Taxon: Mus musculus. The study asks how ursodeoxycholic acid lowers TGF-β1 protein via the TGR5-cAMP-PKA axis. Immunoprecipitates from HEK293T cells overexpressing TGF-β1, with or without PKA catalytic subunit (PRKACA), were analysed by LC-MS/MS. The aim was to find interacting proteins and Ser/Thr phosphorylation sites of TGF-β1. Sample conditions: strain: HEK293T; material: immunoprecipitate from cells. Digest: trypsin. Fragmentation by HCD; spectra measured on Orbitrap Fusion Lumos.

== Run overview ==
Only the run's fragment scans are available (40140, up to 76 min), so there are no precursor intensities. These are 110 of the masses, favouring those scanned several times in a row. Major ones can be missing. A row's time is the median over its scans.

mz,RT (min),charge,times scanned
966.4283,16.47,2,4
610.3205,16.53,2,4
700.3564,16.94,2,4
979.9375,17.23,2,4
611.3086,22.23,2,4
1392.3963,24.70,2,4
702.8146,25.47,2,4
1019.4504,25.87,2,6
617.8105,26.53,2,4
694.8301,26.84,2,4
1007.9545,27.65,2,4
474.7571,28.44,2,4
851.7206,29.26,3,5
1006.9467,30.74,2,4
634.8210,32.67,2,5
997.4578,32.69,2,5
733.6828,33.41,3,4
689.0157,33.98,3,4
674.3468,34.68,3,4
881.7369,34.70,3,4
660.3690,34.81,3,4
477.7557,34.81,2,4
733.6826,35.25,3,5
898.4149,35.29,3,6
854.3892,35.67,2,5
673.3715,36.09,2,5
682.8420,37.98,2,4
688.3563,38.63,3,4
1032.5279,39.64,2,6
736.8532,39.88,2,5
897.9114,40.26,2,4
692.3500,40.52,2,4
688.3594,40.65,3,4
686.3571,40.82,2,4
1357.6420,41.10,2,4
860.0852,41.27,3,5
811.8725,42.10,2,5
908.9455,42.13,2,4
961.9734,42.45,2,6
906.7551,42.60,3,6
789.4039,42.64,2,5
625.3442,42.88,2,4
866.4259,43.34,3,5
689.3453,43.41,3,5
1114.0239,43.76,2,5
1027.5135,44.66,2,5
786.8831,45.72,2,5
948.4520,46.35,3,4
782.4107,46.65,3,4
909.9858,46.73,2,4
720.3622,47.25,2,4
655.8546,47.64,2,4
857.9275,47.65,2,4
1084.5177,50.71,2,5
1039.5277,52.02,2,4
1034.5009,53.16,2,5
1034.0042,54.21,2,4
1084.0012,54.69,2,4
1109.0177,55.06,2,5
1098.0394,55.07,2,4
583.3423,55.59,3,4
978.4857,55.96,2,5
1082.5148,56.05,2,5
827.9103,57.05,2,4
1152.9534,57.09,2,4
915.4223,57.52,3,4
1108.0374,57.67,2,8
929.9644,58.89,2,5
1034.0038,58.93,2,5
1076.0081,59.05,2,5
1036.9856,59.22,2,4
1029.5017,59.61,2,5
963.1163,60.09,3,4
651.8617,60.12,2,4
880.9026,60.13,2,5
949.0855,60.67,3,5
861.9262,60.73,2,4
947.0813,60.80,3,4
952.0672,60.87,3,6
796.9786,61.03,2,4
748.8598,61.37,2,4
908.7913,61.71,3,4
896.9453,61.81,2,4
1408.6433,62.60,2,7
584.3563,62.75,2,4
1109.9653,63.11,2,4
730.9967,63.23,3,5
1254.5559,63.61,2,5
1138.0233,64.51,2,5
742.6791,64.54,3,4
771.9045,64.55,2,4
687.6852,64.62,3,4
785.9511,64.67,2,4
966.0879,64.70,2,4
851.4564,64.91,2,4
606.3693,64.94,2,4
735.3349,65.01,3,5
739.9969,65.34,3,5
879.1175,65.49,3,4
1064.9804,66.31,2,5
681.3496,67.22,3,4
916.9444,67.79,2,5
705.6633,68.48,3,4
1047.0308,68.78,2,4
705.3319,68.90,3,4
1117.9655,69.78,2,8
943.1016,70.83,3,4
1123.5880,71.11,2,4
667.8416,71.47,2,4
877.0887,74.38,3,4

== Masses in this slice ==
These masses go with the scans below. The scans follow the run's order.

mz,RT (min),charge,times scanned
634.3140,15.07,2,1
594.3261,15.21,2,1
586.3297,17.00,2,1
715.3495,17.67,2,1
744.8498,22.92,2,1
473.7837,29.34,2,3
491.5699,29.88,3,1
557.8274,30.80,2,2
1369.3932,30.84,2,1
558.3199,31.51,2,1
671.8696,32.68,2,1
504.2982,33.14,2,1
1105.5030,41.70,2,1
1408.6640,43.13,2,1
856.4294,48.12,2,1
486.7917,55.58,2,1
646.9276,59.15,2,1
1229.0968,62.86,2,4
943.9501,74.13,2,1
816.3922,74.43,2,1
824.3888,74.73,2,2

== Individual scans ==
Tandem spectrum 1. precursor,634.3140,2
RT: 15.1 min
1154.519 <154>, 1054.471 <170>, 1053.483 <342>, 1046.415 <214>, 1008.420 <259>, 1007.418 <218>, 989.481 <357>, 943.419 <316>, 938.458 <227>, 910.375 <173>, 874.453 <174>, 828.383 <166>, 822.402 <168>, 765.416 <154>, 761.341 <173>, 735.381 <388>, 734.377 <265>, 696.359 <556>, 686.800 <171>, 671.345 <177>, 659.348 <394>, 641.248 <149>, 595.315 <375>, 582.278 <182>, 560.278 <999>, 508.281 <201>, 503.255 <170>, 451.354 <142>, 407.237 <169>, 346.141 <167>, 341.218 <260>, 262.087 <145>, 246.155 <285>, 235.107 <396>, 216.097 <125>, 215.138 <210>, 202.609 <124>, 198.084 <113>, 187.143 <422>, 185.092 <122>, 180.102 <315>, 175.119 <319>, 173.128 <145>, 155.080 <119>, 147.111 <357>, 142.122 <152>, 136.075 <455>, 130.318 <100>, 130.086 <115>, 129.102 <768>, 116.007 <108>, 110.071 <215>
Ranked matches:
1. LTDNQTSTM(ox)IK (secure)
Assignments: 129.102 = y_1-H2O; 130.086 = y_1-NH3; 147.111 = y_1; 187.143 = a_2; 215.138 = b_2; 407.237 = y_3; 508.281 = y_4; 595.315 = y_5; 696.359 = y_6; 874.453 = y_8-CH4SO; 938.458 = y_8; 989.481 = y_9-CH4SO; 1008.420 = b_9; 1053.483 = y_9; 1154.519 = y_10

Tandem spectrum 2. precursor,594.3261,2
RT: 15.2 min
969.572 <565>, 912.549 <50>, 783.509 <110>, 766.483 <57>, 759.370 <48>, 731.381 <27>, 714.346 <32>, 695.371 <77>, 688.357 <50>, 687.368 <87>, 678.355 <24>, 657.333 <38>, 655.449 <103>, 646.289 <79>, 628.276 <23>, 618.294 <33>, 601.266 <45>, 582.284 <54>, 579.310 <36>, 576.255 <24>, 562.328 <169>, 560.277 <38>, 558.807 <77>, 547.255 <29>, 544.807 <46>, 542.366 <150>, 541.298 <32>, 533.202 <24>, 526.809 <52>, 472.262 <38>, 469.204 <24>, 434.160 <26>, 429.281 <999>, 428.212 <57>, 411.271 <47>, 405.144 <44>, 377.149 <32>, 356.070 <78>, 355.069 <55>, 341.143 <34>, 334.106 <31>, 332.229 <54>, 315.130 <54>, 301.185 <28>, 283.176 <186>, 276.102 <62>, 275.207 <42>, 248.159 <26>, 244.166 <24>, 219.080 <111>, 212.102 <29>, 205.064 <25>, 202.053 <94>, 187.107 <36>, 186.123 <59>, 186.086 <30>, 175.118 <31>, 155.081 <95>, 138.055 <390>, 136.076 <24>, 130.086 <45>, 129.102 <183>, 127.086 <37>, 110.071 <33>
Ranked matches:
1. AM(ox)GEQLLPGKK (secure)
Assignments: 129.102 = y_1-H2O; 130.086 = y_1-NH3; 155.081 = b_2-CH4SO; 186.123 = internal GK; 205.064 = internal M(ox)G; 212.102 = b_3-CH4SO; 219.080 = b_2; 275.207 = y_2; 276.102 = b_3; 283.176 = internal PGK; 315.130 = internal GEQ; 332.229 = y_3; 334.106 = internal M(ox)GE; 341.143 = b_4-CH4SO; 377.149 = a_4; 405.144 = b_4; 411.271 = y_4-H2O; 428.212 = internal GEQL; 429.281 = y_4; 469.204 = b_5-CH4SO; 526.809 = y_10-CH4SO++; 533.202 = b_5; 542.366 = y_5; 558.807 = y_10++; 562.328 = prec-CH4SO++; 582.284 = b_6-CH4SO; 618.294 = a_6; 628.276 = b_6-H2O; 646.289 = b_6; 655.449 = y_6; 695.371 = b_7-CH4SO; 759.370 = b_7; 766.483 = y_7-NH3; 783.509 = y_7; 912.549 = y_8; 969.572 = y_9

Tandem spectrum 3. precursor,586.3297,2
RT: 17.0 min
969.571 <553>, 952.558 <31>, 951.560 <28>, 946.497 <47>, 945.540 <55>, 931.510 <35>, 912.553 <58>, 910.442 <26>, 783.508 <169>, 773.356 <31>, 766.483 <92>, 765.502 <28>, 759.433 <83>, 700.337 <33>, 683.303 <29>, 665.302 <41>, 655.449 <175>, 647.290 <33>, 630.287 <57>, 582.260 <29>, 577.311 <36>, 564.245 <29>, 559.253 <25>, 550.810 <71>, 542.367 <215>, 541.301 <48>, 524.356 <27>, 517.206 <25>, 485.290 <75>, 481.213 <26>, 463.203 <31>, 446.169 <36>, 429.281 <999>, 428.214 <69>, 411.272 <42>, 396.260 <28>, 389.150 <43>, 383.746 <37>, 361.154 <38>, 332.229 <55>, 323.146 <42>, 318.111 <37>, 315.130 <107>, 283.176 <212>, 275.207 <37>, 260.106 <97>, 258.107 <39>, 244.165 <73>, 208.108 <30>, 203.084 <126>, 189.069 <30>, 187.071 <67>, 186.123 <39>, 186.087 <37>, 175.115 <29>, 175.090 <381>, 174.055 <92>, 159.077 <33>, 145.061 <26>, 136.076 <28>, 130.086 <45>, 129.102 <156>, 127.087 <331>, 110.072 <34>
Against scan 2, the neutral mass is about 15.99 Da lighter. Recurring here: scan 2's y_2, y_3, y_4, y_5, y_6, y_7, y_8 and y_9. Moved by the same mass: that scan's b_2 to 203.084, b_3 to 260.106, b_4 to 389.150, b_5 to 517.206, b_6 to 630.287.
Ranked matches:
1. AMGEQLLPGKK (secure)
Assignments: 129.102 = y_1-H2O; 130.086 = y_1-NH3; 159.077 = internal GE-CO; 175.090 = a_2; 186.123 = internal GK; 187.071 = internal GE; 189.069 = internal MG; 203.084 = b_2; 258.107 = internal EQ; 260.106 = b_3; 275.207 = y_2; 283.176 = internal PGK; 315.130 = internal GEQ; 318.111 = internal MGE; 332.229 = y_3; 361.154 = a_4; 383.746 = y_7-NH3++; 389.150 = b_4; 396.260 = internal LPGK; 411.272 = y_4-H2O; 428.214 = internal GEQL; 429.281 = y_4; 446.169 = internal MGEQ; 485.290 = y_9++; 517.206 = b_5; 542.367 = y_5; 550.810 = y_10++; 630.287 = b_6; 655.449 = y_6; 766.483 = y_7-NH3; 783.508 = y_7; 912.553 = y_8; 951.560 = y_9-H2O; 952.558 = y_9-H2O iso1; 969.571 = y_9

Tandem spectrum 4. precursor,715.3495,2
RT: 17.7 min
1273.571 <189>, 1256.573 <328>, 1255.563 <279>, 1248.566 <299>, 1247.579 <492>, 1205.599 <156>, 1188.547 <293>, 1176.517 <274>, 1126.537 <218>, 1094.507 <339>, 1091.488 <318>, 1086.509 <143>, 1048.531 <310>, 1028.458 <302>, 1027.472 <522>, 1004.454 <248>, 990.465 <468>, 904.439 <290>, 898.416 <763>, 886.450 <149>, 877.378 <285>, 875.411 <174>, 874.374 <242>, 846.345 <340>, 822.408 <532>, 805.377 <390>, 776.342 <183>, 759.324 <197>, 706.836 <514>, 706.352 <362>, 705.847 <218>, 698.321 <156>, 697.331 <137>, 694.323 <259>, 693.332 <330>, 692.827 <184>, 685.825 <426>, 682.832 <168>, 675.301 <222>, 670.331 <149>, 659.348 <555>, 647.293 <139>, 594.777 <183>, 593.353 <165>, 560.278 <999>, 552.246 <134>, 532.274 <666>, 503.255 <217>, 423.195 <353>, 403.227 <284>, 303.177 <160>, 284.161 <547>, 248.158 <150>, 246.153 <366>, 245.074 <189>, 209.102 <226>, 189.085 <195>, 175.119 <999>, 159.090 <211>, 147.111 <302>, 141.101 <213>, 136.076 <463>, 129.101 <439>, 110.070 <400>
Ranked matches:
1. (+26)-RAGELTEDEVER (probable)
Assignments: 175.119 = y_1; 403.227 = y_3; 423.195 = b_4-NH3; 532.274 = y_4; 647.293 = y_5; 706.352 = prec-H2O++; 706.836 = prec-NH3++; 759.324 = y_6-NH3; 776.342 = y_6; 877.378 = y_7; 898.416 = b_8; 990.465 = y_8; 1027.472 = b_9; 1126.537 = b_10; 1176.517 = y_10; 1247.579 = y_11; 1255.563 = b_11; 1256.573 = b_11 iso1

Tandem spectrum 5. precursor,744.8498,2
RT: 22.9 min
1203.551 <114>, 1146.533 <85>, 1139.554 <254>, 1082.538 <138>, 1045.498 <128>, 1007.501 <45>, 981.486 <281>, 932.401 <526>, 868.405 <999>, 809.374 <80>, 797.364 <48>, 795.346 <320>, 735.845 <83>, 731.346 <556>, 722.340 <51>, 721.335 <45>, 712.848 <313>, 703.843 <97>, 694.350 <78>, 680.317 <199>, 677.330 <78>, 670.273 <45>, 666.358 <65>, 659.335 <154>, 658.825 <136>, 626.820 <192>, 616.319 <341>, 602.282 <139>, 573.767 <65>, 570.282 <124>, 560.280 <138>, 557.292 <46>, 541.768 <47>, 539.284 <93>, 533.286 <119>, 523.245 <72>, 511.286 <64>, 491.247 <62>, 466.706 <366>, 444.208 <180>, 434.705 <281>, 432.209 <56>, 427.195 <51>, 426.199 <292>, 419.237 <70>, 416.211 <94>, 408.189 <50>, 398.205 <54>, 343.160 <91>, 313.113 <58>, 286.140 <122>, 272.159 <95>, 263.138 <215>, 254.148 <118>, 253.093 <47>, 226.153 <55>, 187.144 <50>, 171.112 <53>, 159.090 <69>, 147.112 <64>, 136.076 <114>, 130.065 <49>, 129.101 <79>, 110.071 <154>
Ranked matches:
1. GDLGTIHDM(ox)NRPF (secure)
Assignments: 110.071 = imm(H); 171.112 = internal LG; 253.093 = internal HD; 254.148 = internal LGT-H2O; 263.138 = y_2; 272.159 = internal LGT; 286.140 = b_3; 343.160 = b_4; 416.211 = a_5; 419.237 = y_3; 426.199 = b_5-H2O; 434.705 = y_7-CH4SO++; 444.208 = b_5; 466.706 = y_7++; 491.247 = y_8-CH4SO++; 523.245 = y_8++; 533.286 = y_4; 539.284 = b_6-H2O; 541.768 = y_9-CH4SO++; 557.292 = b_6; 570.282 = y_10-CH4SO++; 573.767 = y_9++; 602.282 = y_10++; 616.319 = y_5-CH4SO; 626.820 = y_11-CH4SO++; 658.825 = y_11++; 666.358 = a_7; 680.317 = y_5; 694.350 = b_7; 712.848 = prec-CH4SO++; 731.346 = y_6-CH4SO; 735.845 = prec-H2O++; 795.346 = y_6; 809.374 = b_8; 868.405 = y_7-CH4SO; 932.401 = y_7; 981.486 = y_8-CH4SO; 1045.498 = y_8; 1082.538 = y_9-CH4SO; 1139.554 = y_10-CH4SO; 1146.533 = y_9; 1203.551 = y_10

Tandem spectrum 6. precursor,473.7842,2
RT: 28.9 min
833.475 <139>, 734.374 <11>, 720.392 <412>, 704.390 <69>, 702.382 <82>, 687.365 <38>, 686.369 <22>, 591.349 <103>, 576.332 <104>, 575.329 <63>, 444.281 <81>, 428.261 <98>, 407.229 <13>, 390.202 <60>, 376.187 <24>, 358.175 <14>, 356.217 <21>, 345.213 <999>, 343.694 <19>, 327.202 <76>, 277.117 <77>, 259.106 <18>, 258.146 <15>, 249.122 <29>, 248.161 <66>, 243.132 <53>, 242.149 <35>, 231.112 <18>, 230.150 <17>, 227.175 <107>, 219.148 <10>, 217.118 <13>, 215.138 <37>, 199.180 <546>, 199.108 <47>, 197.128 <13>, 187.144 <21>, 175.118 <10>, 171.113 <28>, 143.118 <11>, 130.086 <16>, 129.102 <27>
Ranked matches:
1. IIEFVPTK (secure)
Assignments: 129.102 = y_1-H2O; 130.086 = y_1-NH3; 171.113 = internal PT-CO; 197.128 = internal VP; 199.108 = internal PT; 199.180 = a_2; 215.138 = internal IE-CO; 227.175 = b_2; 230.150 = y_2-H2O; 243.132 = internal IE; 248.161 = y_2; 249.122 = internal EF-CO; 259.106 = internal EF-H2O; 277.117 = internal EF; 327.202 = y_3-H2O; 345.213 = y_3; 356.217 = b_3; 358.175 = internal EFV-H2O; 376.187 = internal EFV; 390.202 = internal IEF; 444.281 = y_4; 591.349 = y_5; 702.382 = y_6-H2O; 720.392 = y_6; 833.475 = y_7

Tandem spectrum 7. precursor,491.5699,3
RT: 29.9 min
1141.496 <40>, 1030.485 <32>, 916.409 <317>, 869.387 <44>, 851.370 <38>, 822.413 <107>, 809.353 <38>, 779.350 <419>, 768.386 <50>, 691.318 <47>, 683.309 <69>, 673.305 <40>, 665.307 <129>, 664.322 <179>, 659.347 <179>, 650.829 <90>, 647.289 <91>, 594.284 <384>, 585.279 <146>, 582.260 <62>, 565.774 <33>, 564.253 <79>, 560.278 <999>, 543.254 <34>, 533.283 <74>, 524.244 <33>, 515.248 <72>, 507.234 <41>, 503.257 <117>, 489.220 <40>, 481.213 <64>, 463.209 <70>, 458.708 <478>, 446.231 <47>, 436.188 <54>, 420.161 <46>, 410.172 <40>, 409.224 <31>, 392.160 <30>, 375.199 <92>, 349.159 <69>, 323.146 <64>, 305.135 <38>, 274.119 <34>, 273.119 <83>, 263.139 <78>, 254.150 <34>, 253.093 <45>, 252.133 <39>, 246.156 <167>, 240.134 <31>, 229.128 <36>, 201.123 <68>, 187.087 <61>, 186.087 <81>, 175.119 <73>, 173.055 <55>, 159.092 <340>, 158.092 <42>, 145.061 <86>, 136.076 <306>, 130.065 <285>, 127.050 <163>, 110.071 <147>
Compared with scan 5, this peptide measures about 16.00 Da lighter. Shared peaks include that scan's y_2 and y_4. Moved by the same mass, divided by the ion's charge: that scan's y_5 to 664.322, y_6 to 779.350, y_7 to 916.409, y_7++ to 458.708, y_8++ to 515.248.
Ranked matches:
1. GDLGTIHDMNRPF (secure)
Assignments: 110.071 = imm(H); 145.061 = a_2; 173.055 = b_2; 263.139 = y_2; 458.708 = y_7++; 515.248 = y_8++; 533.283 = y_4; 565.774 = y_9++; 585.279 = y_10-H2O++; 594.284 = y_10++; 650.829 = y_11++; 664.322 = y_5; 779.350 = y_6; 916.409 = y_7

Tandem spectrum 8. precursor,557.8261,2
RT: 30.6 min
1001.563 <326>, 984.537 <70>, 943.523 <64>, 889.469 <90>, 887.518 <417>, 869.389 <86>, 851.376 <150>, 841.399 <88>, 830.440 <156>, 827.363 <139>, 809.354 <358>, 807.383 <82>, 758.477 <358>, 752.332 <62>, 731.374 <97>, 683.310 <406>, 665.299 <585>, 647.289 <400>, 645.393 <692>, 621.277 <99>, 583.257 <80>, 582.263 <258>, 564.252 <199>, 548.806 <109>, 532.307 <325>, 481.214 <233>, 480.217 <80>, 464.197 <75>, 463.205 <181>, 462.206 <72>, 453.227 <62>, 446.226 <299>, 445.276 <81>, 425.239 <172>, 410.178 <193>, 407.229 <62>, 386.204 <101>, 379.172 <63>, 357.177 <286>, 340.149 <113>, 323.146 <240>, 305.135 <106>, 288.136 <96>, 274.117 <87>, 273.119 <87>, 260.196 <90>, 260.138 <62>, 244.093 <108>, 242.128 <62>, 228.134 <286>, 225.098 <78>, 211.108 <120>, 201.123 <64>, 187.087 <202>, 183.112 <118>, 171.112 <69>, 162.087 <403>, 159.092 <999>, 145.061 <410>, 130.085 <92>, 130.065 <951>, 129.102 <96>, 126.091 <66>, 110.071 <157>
Ranked matches:
1. INEILSNALK (secure)
Assignments: 129.102 = y_1-H2O; 130.085 = y_1-NH3; 211.108 = b_2-NH3; 228.134 = b_2; 260.196 = y_2; 273.119 = internal SNA; 340.149 = b_3-NH3; 357.177 = b_3; 386.204 = internal LSNA; 445.276 = y_4; 532.307 = y_5; 645.393 = y_6; 758.477 = y_7; 887.518 = y_8; 984.537 = y_9-NH3; 1001.563 = y_9

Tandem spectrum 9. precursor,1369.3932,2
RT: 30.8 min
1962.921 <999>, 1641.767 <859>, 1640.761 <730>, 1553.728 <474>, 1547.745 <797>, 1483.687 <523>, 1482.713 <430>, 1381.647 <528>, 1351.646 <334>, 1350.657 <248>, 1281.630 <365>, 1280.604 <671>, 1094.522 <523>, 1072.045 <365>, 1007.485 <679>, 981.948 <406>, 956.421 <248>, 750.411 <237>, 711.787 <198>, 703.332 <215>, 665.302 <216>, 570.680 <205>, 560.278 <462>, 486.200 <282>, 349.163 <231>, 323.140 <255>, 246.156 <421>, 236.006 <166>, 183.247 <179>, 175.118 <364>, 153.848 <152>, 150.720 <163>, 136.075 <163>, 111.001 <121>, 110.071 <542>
Ranked matches: unassigned

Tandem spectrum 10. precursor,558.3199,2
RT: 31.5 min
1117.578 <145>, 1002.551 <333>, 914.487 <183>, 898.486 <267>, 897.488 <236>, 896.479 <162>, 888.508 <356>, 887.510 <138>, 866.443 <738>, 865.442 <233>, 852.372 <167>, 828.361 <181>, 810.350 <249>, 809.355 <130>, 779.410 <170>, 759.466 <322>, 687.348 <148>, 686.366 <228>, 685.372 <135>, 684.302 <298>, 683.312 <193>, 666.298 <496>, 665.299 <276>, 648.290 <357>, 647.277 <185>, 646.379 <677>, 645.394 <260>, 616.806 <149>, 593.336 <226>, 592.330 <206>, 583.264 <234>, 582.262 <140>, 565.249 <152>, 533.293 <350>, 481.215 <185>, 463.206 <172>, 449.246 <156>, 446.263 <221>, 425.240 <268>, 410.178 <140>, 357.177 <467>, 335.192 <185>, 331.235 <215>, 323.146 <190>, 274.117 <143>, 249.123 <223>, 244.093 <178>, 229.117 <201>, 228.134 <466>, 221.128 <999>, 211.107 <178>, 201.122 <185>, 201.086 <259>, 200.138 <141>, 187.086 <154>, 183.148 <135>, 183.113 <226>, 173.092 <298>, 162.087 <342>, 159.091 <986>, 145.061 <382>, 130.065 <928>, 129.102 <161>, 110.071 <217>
Against scan 8, the neutral mass is about 0.99 Da heavier. Shared peaks include scan 8's b_2 and b_3. Shifted by that mass: that scan's y_4 to 446.263, y_5 to 533.293, y_6 to 646.379, y_7 to 759.466, y_8 to 888.508.
Ranked matches:
1. INEILSN(deam)ALK (secure)
Assignments: 129.102 = y_1-H2O; 200.138 = a_2; 211.107 = b_2-NH3; 228.134 = b_2; 331.235 = y_3; 357.177 = b_3; 446.263 = y_4; 533.293 = y_5; 646.379 = y_6; 759.466 = y_7; 888.508 = y_8; 1002.551 = y_9

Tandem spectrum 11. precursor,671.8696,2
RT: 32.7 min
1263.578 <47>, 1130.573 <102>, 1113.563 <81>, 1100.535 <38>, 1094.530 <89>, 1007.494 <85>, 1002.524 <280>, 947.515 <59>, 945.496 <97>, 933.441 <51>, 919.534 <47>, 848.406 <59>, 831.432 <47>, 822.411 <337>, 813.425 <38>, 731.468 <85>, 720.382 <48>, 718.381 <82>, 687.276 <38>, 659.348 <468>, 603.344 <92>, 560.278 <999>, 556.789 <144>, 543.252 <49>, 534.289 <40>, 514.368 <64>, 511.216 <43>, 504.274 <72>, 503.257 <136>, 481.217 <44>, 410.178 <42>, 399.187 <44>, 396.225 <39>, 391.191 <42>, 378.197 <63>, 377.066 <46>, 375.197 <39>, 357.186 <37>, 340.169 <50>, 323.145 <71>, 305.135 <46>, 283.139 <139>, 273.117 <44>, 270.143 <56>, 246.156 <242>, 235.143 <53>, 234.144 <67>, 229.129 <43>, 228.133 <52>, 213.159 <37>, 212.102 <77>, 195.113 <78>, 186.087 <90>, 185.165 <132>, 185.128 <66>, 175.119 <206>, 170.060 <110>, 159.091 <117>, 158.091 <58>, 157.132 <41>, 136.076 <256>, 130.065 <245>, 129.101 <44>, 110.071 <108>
Ranked matches:
1. LVQGGGLDVLSER (secure)
Assignments: 158.091 = y_1-NH3; 175.119 = y_1; 185.165 = a_2; 213.159 = b_2; 228.133 = internal GGL; 391.191 = y_3; 504.274 = y_4; 556.789 = y_11-H2O++; 603.344 = y_5; 718.381 = y_6; 945.496 = y_9; 1002.524 = y_10; 1113.563 = y_11-NH3; 1130.573 = y_11

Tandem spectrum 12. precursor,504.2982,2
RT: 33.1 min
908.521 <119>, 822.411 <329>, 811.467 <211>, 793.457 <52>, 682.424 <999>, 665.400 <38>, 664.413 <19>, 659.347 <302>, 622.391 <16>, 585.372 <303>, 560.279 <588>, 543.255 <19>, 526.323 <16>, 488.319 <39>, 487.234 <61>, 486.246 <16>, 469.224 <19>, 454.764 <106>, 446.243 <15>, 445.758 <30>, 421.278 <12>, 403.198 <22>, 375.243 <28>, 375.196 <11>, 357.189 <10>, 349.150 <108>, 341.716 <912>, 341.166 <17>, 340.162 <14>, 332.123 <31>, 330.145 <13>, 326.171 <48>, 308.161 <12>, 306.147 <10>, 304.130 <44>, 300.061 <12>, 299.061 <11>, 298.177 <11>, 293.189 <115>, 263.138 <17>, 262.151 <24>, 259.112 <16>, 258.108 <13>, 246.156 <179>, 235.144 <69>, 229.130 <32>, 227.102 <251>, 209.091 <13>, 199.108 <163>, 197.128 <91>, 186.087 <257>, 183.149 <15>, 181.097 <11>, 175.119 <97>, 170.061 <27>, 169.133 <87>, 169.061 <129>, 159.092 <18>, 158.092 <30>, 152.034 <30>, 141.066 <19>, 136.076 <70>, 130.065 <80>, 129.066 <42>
Ranked matches:
1. VPEPPLLSR (secure)
Assignments: 158.092 = y_1-NH3; 169.133 = a_2; 175.119 = y_1; 197.128 = b_2; 199.108 = internal PE-CO; 209.091 = internal PE-H2O; 227.102 = internal PE; 262.151 = y_2; 293.189 = y_5++; 298.177 = a_3; 308.161 = b_3-H2O; 326.171 = b_3; 341.716 = y_6++; 421.278 = internal PPLL; 445.758 = y_8-H2O++; 454.764 = y_8++; 488.319 = y_4; 585.372 = y_5; 664.413 = y_6-H2O; 665.400 = y_6-NH3; 682.424 = y_6; 793.457 = y_7-H2O; 811.467 = y_7; 908.521 = y_8

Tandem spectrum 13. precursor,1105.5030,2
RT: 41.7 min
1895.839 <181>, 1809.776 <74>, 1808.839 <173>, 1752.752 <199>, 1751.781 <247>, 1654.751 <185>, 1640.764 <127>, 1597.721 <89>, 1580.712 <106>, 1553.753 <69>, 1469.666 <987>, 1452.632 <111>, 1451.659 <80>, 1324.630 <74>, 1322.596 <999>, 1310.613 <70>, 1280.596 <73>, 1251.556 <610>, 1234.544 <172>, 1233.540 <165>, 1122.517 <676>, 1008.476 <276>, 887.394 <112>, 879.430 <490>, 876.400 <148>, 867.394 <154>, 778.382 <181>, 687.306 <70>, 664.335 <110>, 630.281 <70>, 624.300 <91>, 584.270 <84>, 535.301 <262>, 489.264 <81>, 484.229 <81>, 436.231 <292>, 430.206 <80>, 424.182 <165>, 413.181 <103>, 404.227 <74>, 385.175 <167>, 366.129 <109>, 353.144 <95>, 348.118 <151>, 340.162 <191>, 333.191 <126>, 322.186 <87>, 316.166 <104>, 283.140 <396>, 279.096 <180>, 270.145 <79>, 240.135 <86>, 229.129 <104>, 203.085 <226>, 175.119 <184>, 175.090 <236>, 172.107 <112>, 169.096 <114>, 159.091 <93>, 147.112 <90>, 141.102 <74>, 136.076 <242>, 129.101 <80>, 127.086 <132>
Ranked matches: no peptide assigned

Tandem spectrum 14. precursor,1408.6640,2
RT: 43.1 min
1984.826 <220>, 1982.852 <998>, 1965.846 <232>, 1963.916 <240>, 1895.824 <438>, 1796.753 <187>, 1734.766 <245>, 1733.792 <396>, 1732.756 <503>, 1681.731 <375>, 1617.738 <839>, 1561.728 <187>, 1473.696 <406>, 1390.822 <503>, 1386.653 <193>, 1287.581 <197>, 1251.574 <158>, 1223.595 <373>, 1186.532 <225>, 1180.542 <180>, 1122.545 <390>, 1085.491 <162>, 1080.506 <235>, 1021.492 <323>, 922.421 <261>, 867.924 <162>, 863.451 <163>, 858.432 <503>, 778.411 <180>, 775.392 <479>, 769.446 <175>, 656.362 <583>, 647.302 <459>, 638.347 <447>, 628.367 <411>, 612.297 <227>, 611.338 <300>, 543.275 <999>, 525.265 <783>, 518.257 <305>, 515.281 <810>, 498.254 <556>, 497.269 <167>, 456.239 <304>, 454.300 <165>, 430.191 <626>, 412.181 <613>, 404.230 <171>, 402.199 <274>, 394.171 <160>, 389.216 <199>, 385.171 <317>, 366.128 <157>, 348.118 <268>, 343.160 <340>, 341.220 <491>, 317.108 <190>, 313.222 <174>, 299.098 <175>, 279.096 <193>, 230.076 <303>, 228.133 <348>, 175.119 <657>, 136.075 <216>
Ranked matches:
1. LSDGGLLLSYDGSSYTTYM(ox)KEEVDR via the M+1 peak (probable)
Assignments: 136.075 = imm(Y); 175.119 = y_1; 228.133 = internal GGL; 230.076 = internal DGG; 317.108 = internal SDGG; 341.220 = internal GGLL; 343.160 = internal DGGL; 348.118 = internal SYD-H2O; 366.128 = internal SYD; 389.216 = y_3; 402.199 = a_5; 412.181 = b_5-H2O; 430.191 = b_5; 515.281 = a_6; 518.257 = y_4; 525.265 = b_6-H2O; 543.275 = b_6; 628.367 = a_7; 638.347 = b_7-H2O; 647.302 = y_5; 656.362 = b_7; 769.446 = b_8; 775.392 = y_6; 858.432 = y_7-CH4SO; 922.421 = y_7; 1021.492 = y_8-CH4SO; 1085.491 = y_8; 1122.545 = y_9-CH4SO; 1186.532 = y_9; 1287.581 = y_10; 1386.653 = y_11-CH4SO; 1617.738 = y_14-CH4SO; 1681.731 = y_14; 1732.756 = y_15-CH4SO; 1796.753 = y_15; 1895.824 = y_16-CH4SO; 1982.852 = y_17-CH4SO

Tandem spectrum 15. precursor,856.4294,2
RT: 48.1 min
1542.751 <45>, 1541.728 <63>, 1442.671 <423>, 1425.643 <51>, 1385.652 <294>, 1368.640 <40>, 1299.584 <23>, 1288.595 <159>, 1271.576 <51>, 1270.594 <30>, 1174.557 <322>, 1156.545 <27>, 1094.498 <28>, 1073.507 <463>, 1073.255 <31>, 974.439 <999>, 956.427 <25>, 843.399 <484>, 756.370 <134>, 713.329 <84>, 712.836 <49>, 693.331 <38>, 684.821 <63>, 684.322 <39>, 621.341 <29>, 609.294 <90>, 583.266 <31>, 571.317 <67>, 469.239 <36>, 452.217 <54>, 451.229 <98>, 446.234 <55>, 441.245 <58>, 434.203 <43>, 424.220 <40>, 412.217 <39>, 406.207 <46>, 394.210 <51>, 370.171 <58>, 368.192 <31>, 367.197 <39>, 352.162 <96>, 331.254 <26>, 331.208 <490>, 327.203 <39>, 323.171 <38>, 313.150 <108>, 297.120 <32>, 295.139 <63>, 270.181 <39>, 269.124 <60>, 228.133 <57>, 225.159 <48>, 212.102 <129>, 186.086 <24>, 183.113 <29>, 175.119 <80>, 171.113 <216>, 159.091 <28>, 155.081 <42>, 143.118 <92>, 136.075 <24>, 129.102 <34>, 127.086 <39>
Ranked matches:
1. VAVGPNTVMSFYN(deam)GVR (secure)
Assignments: 127.086 = internal GP-CO; 136.075 = imm(Y); 143.118 = a_2; 155.081 = internal GP; 171.113 = b_2; 175.119 = y_1; 212.102 = internal PN; 228.133 = internal AVG; 269.124 = internal GPN; 270.181 = b_3; 295.139 = internal PNT-H2O; 313.150 = internal PNT; 327.203 = b_4; 331.208 = y_3; 368.192 = internal VGPN; 370.171 = internal GPNT; 412.217 = internal PNTV; 446.234 = y_4; 609.294 = y_5; 621.341 = b_7-H2O; 684.322 = y_12-H2O++; 684.821 = y_12-NH3++; 693.331 = y_12++; 712.836 = y_13-H2O++; 713.329 = y_13-NH3++; 756.370 = y_6; 843.399 = y_7; 956.427 = y_8-H2O; 974.439 = y_8; 1073.507 = y_9; 1156.545 = y_10-H2O; 1174.557 = y_10; 1270.594 = y_11-H2O; 1271.576 = y_11-NH3; 1288.595 = y_11; 1385.652 = y_12; 1425.643 = y_13-NH3; 1442.671 = y_13; 1541.728 = y_14

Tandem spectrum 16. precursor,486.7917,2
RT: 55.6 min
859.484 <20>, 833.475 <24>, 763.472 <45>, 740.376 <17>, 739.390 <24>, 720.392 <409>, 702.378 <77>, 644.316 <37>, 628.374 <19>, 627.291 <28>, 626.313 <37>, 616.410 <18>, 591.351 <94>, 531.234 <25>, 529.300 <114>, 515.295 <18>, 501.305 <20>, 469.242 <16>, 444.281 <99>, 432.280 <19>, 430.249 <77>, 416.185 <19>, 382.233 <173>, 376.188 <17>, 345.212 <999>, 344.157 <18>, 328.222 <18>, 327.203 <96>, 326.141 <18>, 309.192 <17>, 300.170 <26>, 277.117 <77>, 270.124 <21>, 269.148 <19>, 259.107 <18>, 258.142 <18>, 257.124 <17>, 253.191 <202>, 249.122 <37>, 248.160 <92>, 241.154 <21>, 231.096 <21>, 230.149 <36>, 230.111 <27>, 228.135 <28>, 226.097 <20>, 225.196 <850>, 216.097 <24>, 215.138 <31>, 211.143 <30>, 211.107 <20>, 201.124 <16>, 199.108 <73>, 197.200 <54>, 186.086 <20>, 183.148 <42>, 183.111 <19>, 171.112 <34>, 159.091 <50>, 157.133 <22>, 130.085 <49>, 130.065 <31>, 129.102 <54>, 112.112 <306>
Relative to scan 6, the neutral mass is about 26.01 Da heavier. The peaks in common include that scan's y_2, y_3, y_4, y_5, y_6 and y_7. Moved by the same mass: that scan's b_2 to 253.191, b_3 to 382.233.
Ranked matches:
1. (+26)-IIEFVPTK (probable)
Assignments: 112.112 = a_1; 129.102 = y_1-H2O; 130.085 = y_1-NH3; 171.112 = internal PT-CO; 199.108 = internal PT; 225.196 = a_2; 230.149 = y_2-H2O; 248.160 = y_2; 249.122 = internal EF-CO; 253.191 = b_2; 259.107 = internal EF-H2O; 277.117 = internal EF; 327.203 = y_3-H2O; 345.212 = y_3; 376.188 = internal EFV; 382.233 = b_3; 444.281 = y_4; 501.305 = a_4; 529.300 = b_4; 591.351 = y_5; 628.374 = b_5; 702.378 = y_6-H2O; 720.392 = y_6; 833.475 = y_7

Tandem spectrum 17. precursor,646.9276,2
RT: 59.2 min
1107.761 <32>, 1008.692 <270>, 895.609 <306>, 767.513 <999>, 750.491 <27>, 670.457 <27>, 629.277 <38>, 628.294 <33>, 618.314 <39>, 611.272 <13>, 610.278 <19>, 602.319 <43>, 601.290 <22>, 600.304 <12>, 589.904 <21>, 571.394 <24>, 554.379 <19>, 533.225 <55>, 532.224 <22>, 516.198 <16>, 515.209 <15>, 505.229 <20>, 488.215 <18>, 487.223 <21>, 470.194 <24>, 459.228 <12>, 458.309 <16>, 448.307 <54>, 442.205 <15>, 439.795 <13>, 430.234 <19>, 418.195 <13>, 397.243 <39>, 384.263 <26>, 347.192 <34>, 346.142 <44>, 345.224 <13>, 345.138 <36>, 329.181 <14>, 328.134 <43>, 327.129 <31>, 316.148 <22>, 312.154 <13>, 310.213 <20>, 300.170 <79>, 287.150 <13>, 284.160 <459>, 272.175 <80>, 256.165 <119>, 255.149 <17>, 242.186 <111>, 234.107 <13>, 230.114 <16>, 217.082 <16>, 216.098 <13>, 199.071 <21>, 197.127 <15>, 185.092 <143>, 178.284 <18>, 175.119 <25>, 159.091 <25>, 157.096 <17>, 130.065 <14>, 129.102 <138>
Ranked matches:
1. AAVRKPVLLGLR (secure)
Assignments: 175.119 = y_1; 310.213 = internal PVL; 345.224 = y_3; 384.263 = y_7++; 439.795 = y_8-NH3++; 448.307 = y_8++; 458.309 = y_4; 571.394 = y_5; 670.457 = y_6; 750.491 = y_7-NH3; 767.513 = y_7; 895.609 = y_8

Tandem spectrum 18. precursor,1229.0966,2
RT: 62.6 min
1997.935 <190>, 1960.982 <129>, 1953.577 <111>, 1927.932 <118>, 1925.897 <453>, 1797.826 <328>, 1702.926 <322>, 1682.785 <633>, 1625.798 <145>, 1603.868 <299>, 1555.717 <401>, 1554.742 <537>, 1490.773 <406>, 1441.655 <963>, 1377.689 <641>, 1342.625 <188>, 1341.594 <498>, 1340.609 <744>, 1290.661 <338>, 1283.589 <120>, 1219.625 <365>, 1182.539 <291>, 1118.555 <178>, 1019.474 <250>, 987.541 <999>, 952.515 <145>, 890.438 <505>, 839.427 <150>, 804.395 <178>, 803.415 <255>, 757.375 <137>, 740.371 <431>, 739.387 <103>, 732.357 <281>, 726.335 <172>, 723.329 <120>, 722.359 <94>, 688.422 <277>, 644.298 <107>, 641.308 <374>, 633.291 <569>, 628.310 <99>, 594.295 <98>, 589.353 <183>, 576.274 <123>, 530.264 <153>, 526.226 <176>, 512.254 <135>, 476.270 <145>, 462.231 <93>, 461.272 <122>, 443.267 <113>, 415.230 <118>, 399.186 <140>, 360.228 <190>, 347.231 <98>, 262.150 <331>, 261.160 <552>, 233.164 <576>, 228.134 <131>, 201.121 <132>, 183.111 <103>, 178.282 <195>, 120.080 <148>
Ranked matches: no peptide assigned

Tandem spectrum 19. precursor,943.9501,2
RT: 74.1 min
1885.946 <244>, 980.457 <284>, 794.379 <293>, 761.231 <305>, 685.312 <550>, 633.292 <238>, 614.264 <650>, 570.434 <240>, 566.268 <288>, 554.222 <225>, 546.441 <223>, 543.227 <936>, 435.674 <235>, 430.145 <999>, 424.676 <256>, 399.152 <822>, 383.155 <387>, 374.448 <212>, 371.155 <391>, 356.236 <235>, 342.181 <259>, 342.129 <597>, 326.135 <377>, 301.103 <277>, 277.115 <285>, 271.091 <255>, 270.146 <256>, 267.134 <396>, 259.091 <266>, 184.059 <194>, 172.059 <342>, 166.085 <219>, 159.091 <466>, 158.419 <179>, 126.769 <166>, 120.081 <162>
Ranked matches: unknown

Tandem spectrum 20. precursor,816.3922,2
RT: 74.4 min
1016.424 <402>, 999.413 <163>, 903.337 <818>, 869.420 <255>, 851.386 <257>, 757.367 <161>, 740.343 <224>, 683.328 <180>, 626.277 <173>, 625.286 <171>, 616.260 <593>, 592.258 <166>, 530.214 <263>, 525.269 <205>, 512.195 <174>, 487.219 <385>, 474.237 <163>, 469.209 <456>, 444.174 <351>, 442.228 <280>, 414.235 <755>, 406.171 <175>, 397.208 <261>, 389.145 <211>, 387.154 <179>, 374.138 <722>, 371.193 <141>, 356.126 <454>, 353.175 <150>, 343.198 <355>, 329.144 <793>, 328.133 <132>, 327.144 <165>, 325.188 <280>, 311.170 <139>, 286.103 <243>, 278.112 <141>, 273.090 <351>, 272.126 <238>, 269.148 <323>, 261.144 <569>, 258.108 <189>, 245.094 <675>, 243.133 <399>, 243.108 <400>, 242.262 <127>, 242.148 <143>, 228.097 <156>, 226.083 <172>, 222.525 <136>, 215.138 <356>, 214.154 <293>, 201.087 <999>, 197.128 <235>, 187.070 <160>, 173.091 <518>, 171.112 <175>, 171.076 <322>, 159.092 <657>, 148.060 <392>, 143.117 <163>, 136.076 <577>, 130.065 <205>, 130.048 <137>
Ranked matches:
1. (+26)-DMTLEGDDLILEIE (probable)
Assignments: 130.048 = y_1-H2O; 148.060 = y_1; 243.133 = y_2-H2O; 245.094 = a_2; 261.144 = y_2; 273.090 = b_2; 356.126 = b_3-H2O; 374.138 = b_3; 469.209 = b_4-H2O; 487.219 = b_4; 616.260 = b_5; 903.337 = b_8; 1016.424 = b_9

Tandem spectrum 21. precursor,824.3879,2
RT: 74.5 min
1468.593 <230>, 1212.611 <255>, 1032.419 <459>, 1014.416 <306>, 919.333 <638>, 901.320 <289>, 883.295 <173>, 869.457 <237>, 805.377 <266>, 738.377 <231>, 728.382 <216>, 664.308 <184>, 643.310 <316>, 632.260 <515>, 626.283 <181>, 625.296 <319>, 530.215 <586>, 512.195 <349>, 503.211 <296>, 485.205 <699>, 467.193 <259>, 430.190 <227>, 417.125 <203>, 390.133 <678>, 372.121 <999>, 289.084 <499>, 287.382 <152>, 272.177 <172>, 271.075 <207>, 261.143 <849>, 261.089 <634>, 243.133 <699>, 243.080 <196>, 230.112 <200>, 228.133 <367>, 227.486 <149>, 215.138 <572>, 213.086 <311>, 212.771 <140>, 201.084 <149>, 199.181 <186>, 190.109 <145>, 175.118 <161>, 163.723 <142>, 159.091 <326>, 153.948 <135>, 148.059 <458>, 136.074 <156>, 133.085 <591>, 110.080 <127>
Against scan 20, the neutral mass is about 15.99 Da heavier. Shared peaks include scan 20's y_1 and y_2. Shifted by that mass: scan 20's b_2 to 289.084, b_3 to 390.133, b_4 to 503.211, b_5 to 632.260, b_8 to 919.333.
Ranked matches:
1. (+26)-DM(ox)TLEGDDLILEIE (probable)
Assignments: 148.059 = y_1; 215.138 = internal TL; 243.133 = y_2-H2O; 261.089 = a_2; 261.143 = y_2; 271.075 = b_2-H2O; 289.084 = b_2; 372.121 = b_3-H2O; 390.133 = b_3; 417.125 = internal EGDD; 485.205 = b_4-H2O; 503.211 = b_4; 632.260 = b_5; 901.320 = b_8-H2O; 919.333 = b_8; 1014.416 = b_9-H2O; 1032.419 = b_9

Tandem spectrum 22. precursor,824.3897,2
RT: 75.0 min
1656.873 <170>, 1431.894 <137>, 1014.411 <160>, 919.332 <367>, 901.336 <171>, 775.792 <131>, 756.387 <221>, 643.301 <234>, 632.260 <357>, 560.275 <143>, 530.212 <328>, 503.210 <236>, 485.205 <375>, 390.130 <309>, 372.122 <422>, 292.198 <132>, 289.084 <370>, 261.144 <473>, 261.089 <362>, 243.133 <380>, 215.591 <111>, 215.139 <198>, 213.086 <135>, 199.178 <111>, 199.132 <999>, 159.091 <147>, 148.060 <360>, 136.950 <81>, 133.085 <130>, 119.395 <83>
Same precursor as scan 21. The peaks in common include scan 21's b_2, b_3, b_4, b_5, b_8, y_1 and y_2.
Ranked matches:
1. (+26)-DM(ox)TLEGDDLILEIE (probable)
Assignments: 148.060 = y_1; 215.139 = internal TL; 243.133 = y_2-H2O; 261.089 = a_2; 261.144 = y_2; 289.084 = b_2; 372.122 = b_3-H2O; 390.130 = b_3; 485.205 = b_4-H2O; 503.210 = b_4; 632.260 = b_5; 919.332 = b_8; 1014.411 = b_9-H2O

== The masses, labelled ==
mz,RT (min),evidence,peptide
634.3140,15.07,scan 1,LTDNQTSTM(ox)IK
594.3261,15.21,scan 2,AM(ox)GEQLLPGKK
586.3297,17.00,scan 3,AMGEQLLPGKK
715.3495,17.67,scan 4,(+26)-RAGELTEDEVER
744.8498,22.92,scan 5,GDLGTIHDM(ox)NRPF
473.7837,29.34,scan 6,IIEFVPTK
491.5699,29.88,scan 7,GDLGTIHDMNRPF
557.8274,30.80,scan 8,INEILSNALK
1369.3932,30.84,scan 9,not assigned
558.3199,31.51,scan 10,INEILSN(deam)ALK
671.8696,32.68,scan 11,LVQGGGLDVLSER
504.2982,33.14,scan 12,VPEPPLLSR
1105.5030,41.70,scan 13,not assigned
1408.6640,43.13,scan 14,LSDGGLLLSYDGSSYTTYM(ox)KEEVDR via the M+1 peak
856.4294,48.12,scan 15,VAVGPNTVMSFYN(deam)GVR
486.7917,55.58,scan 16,(+26)-IIEFVPTK
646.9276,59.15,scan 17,AAVRKPVLLGLR
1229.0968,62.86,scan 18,not assigned
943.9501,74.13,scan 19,not assigned
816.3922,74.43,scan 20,(+26)-DMTLEGDDLILEIE
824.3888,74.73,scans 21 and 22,(+26)-DM(ox)TLEGDDLILEIE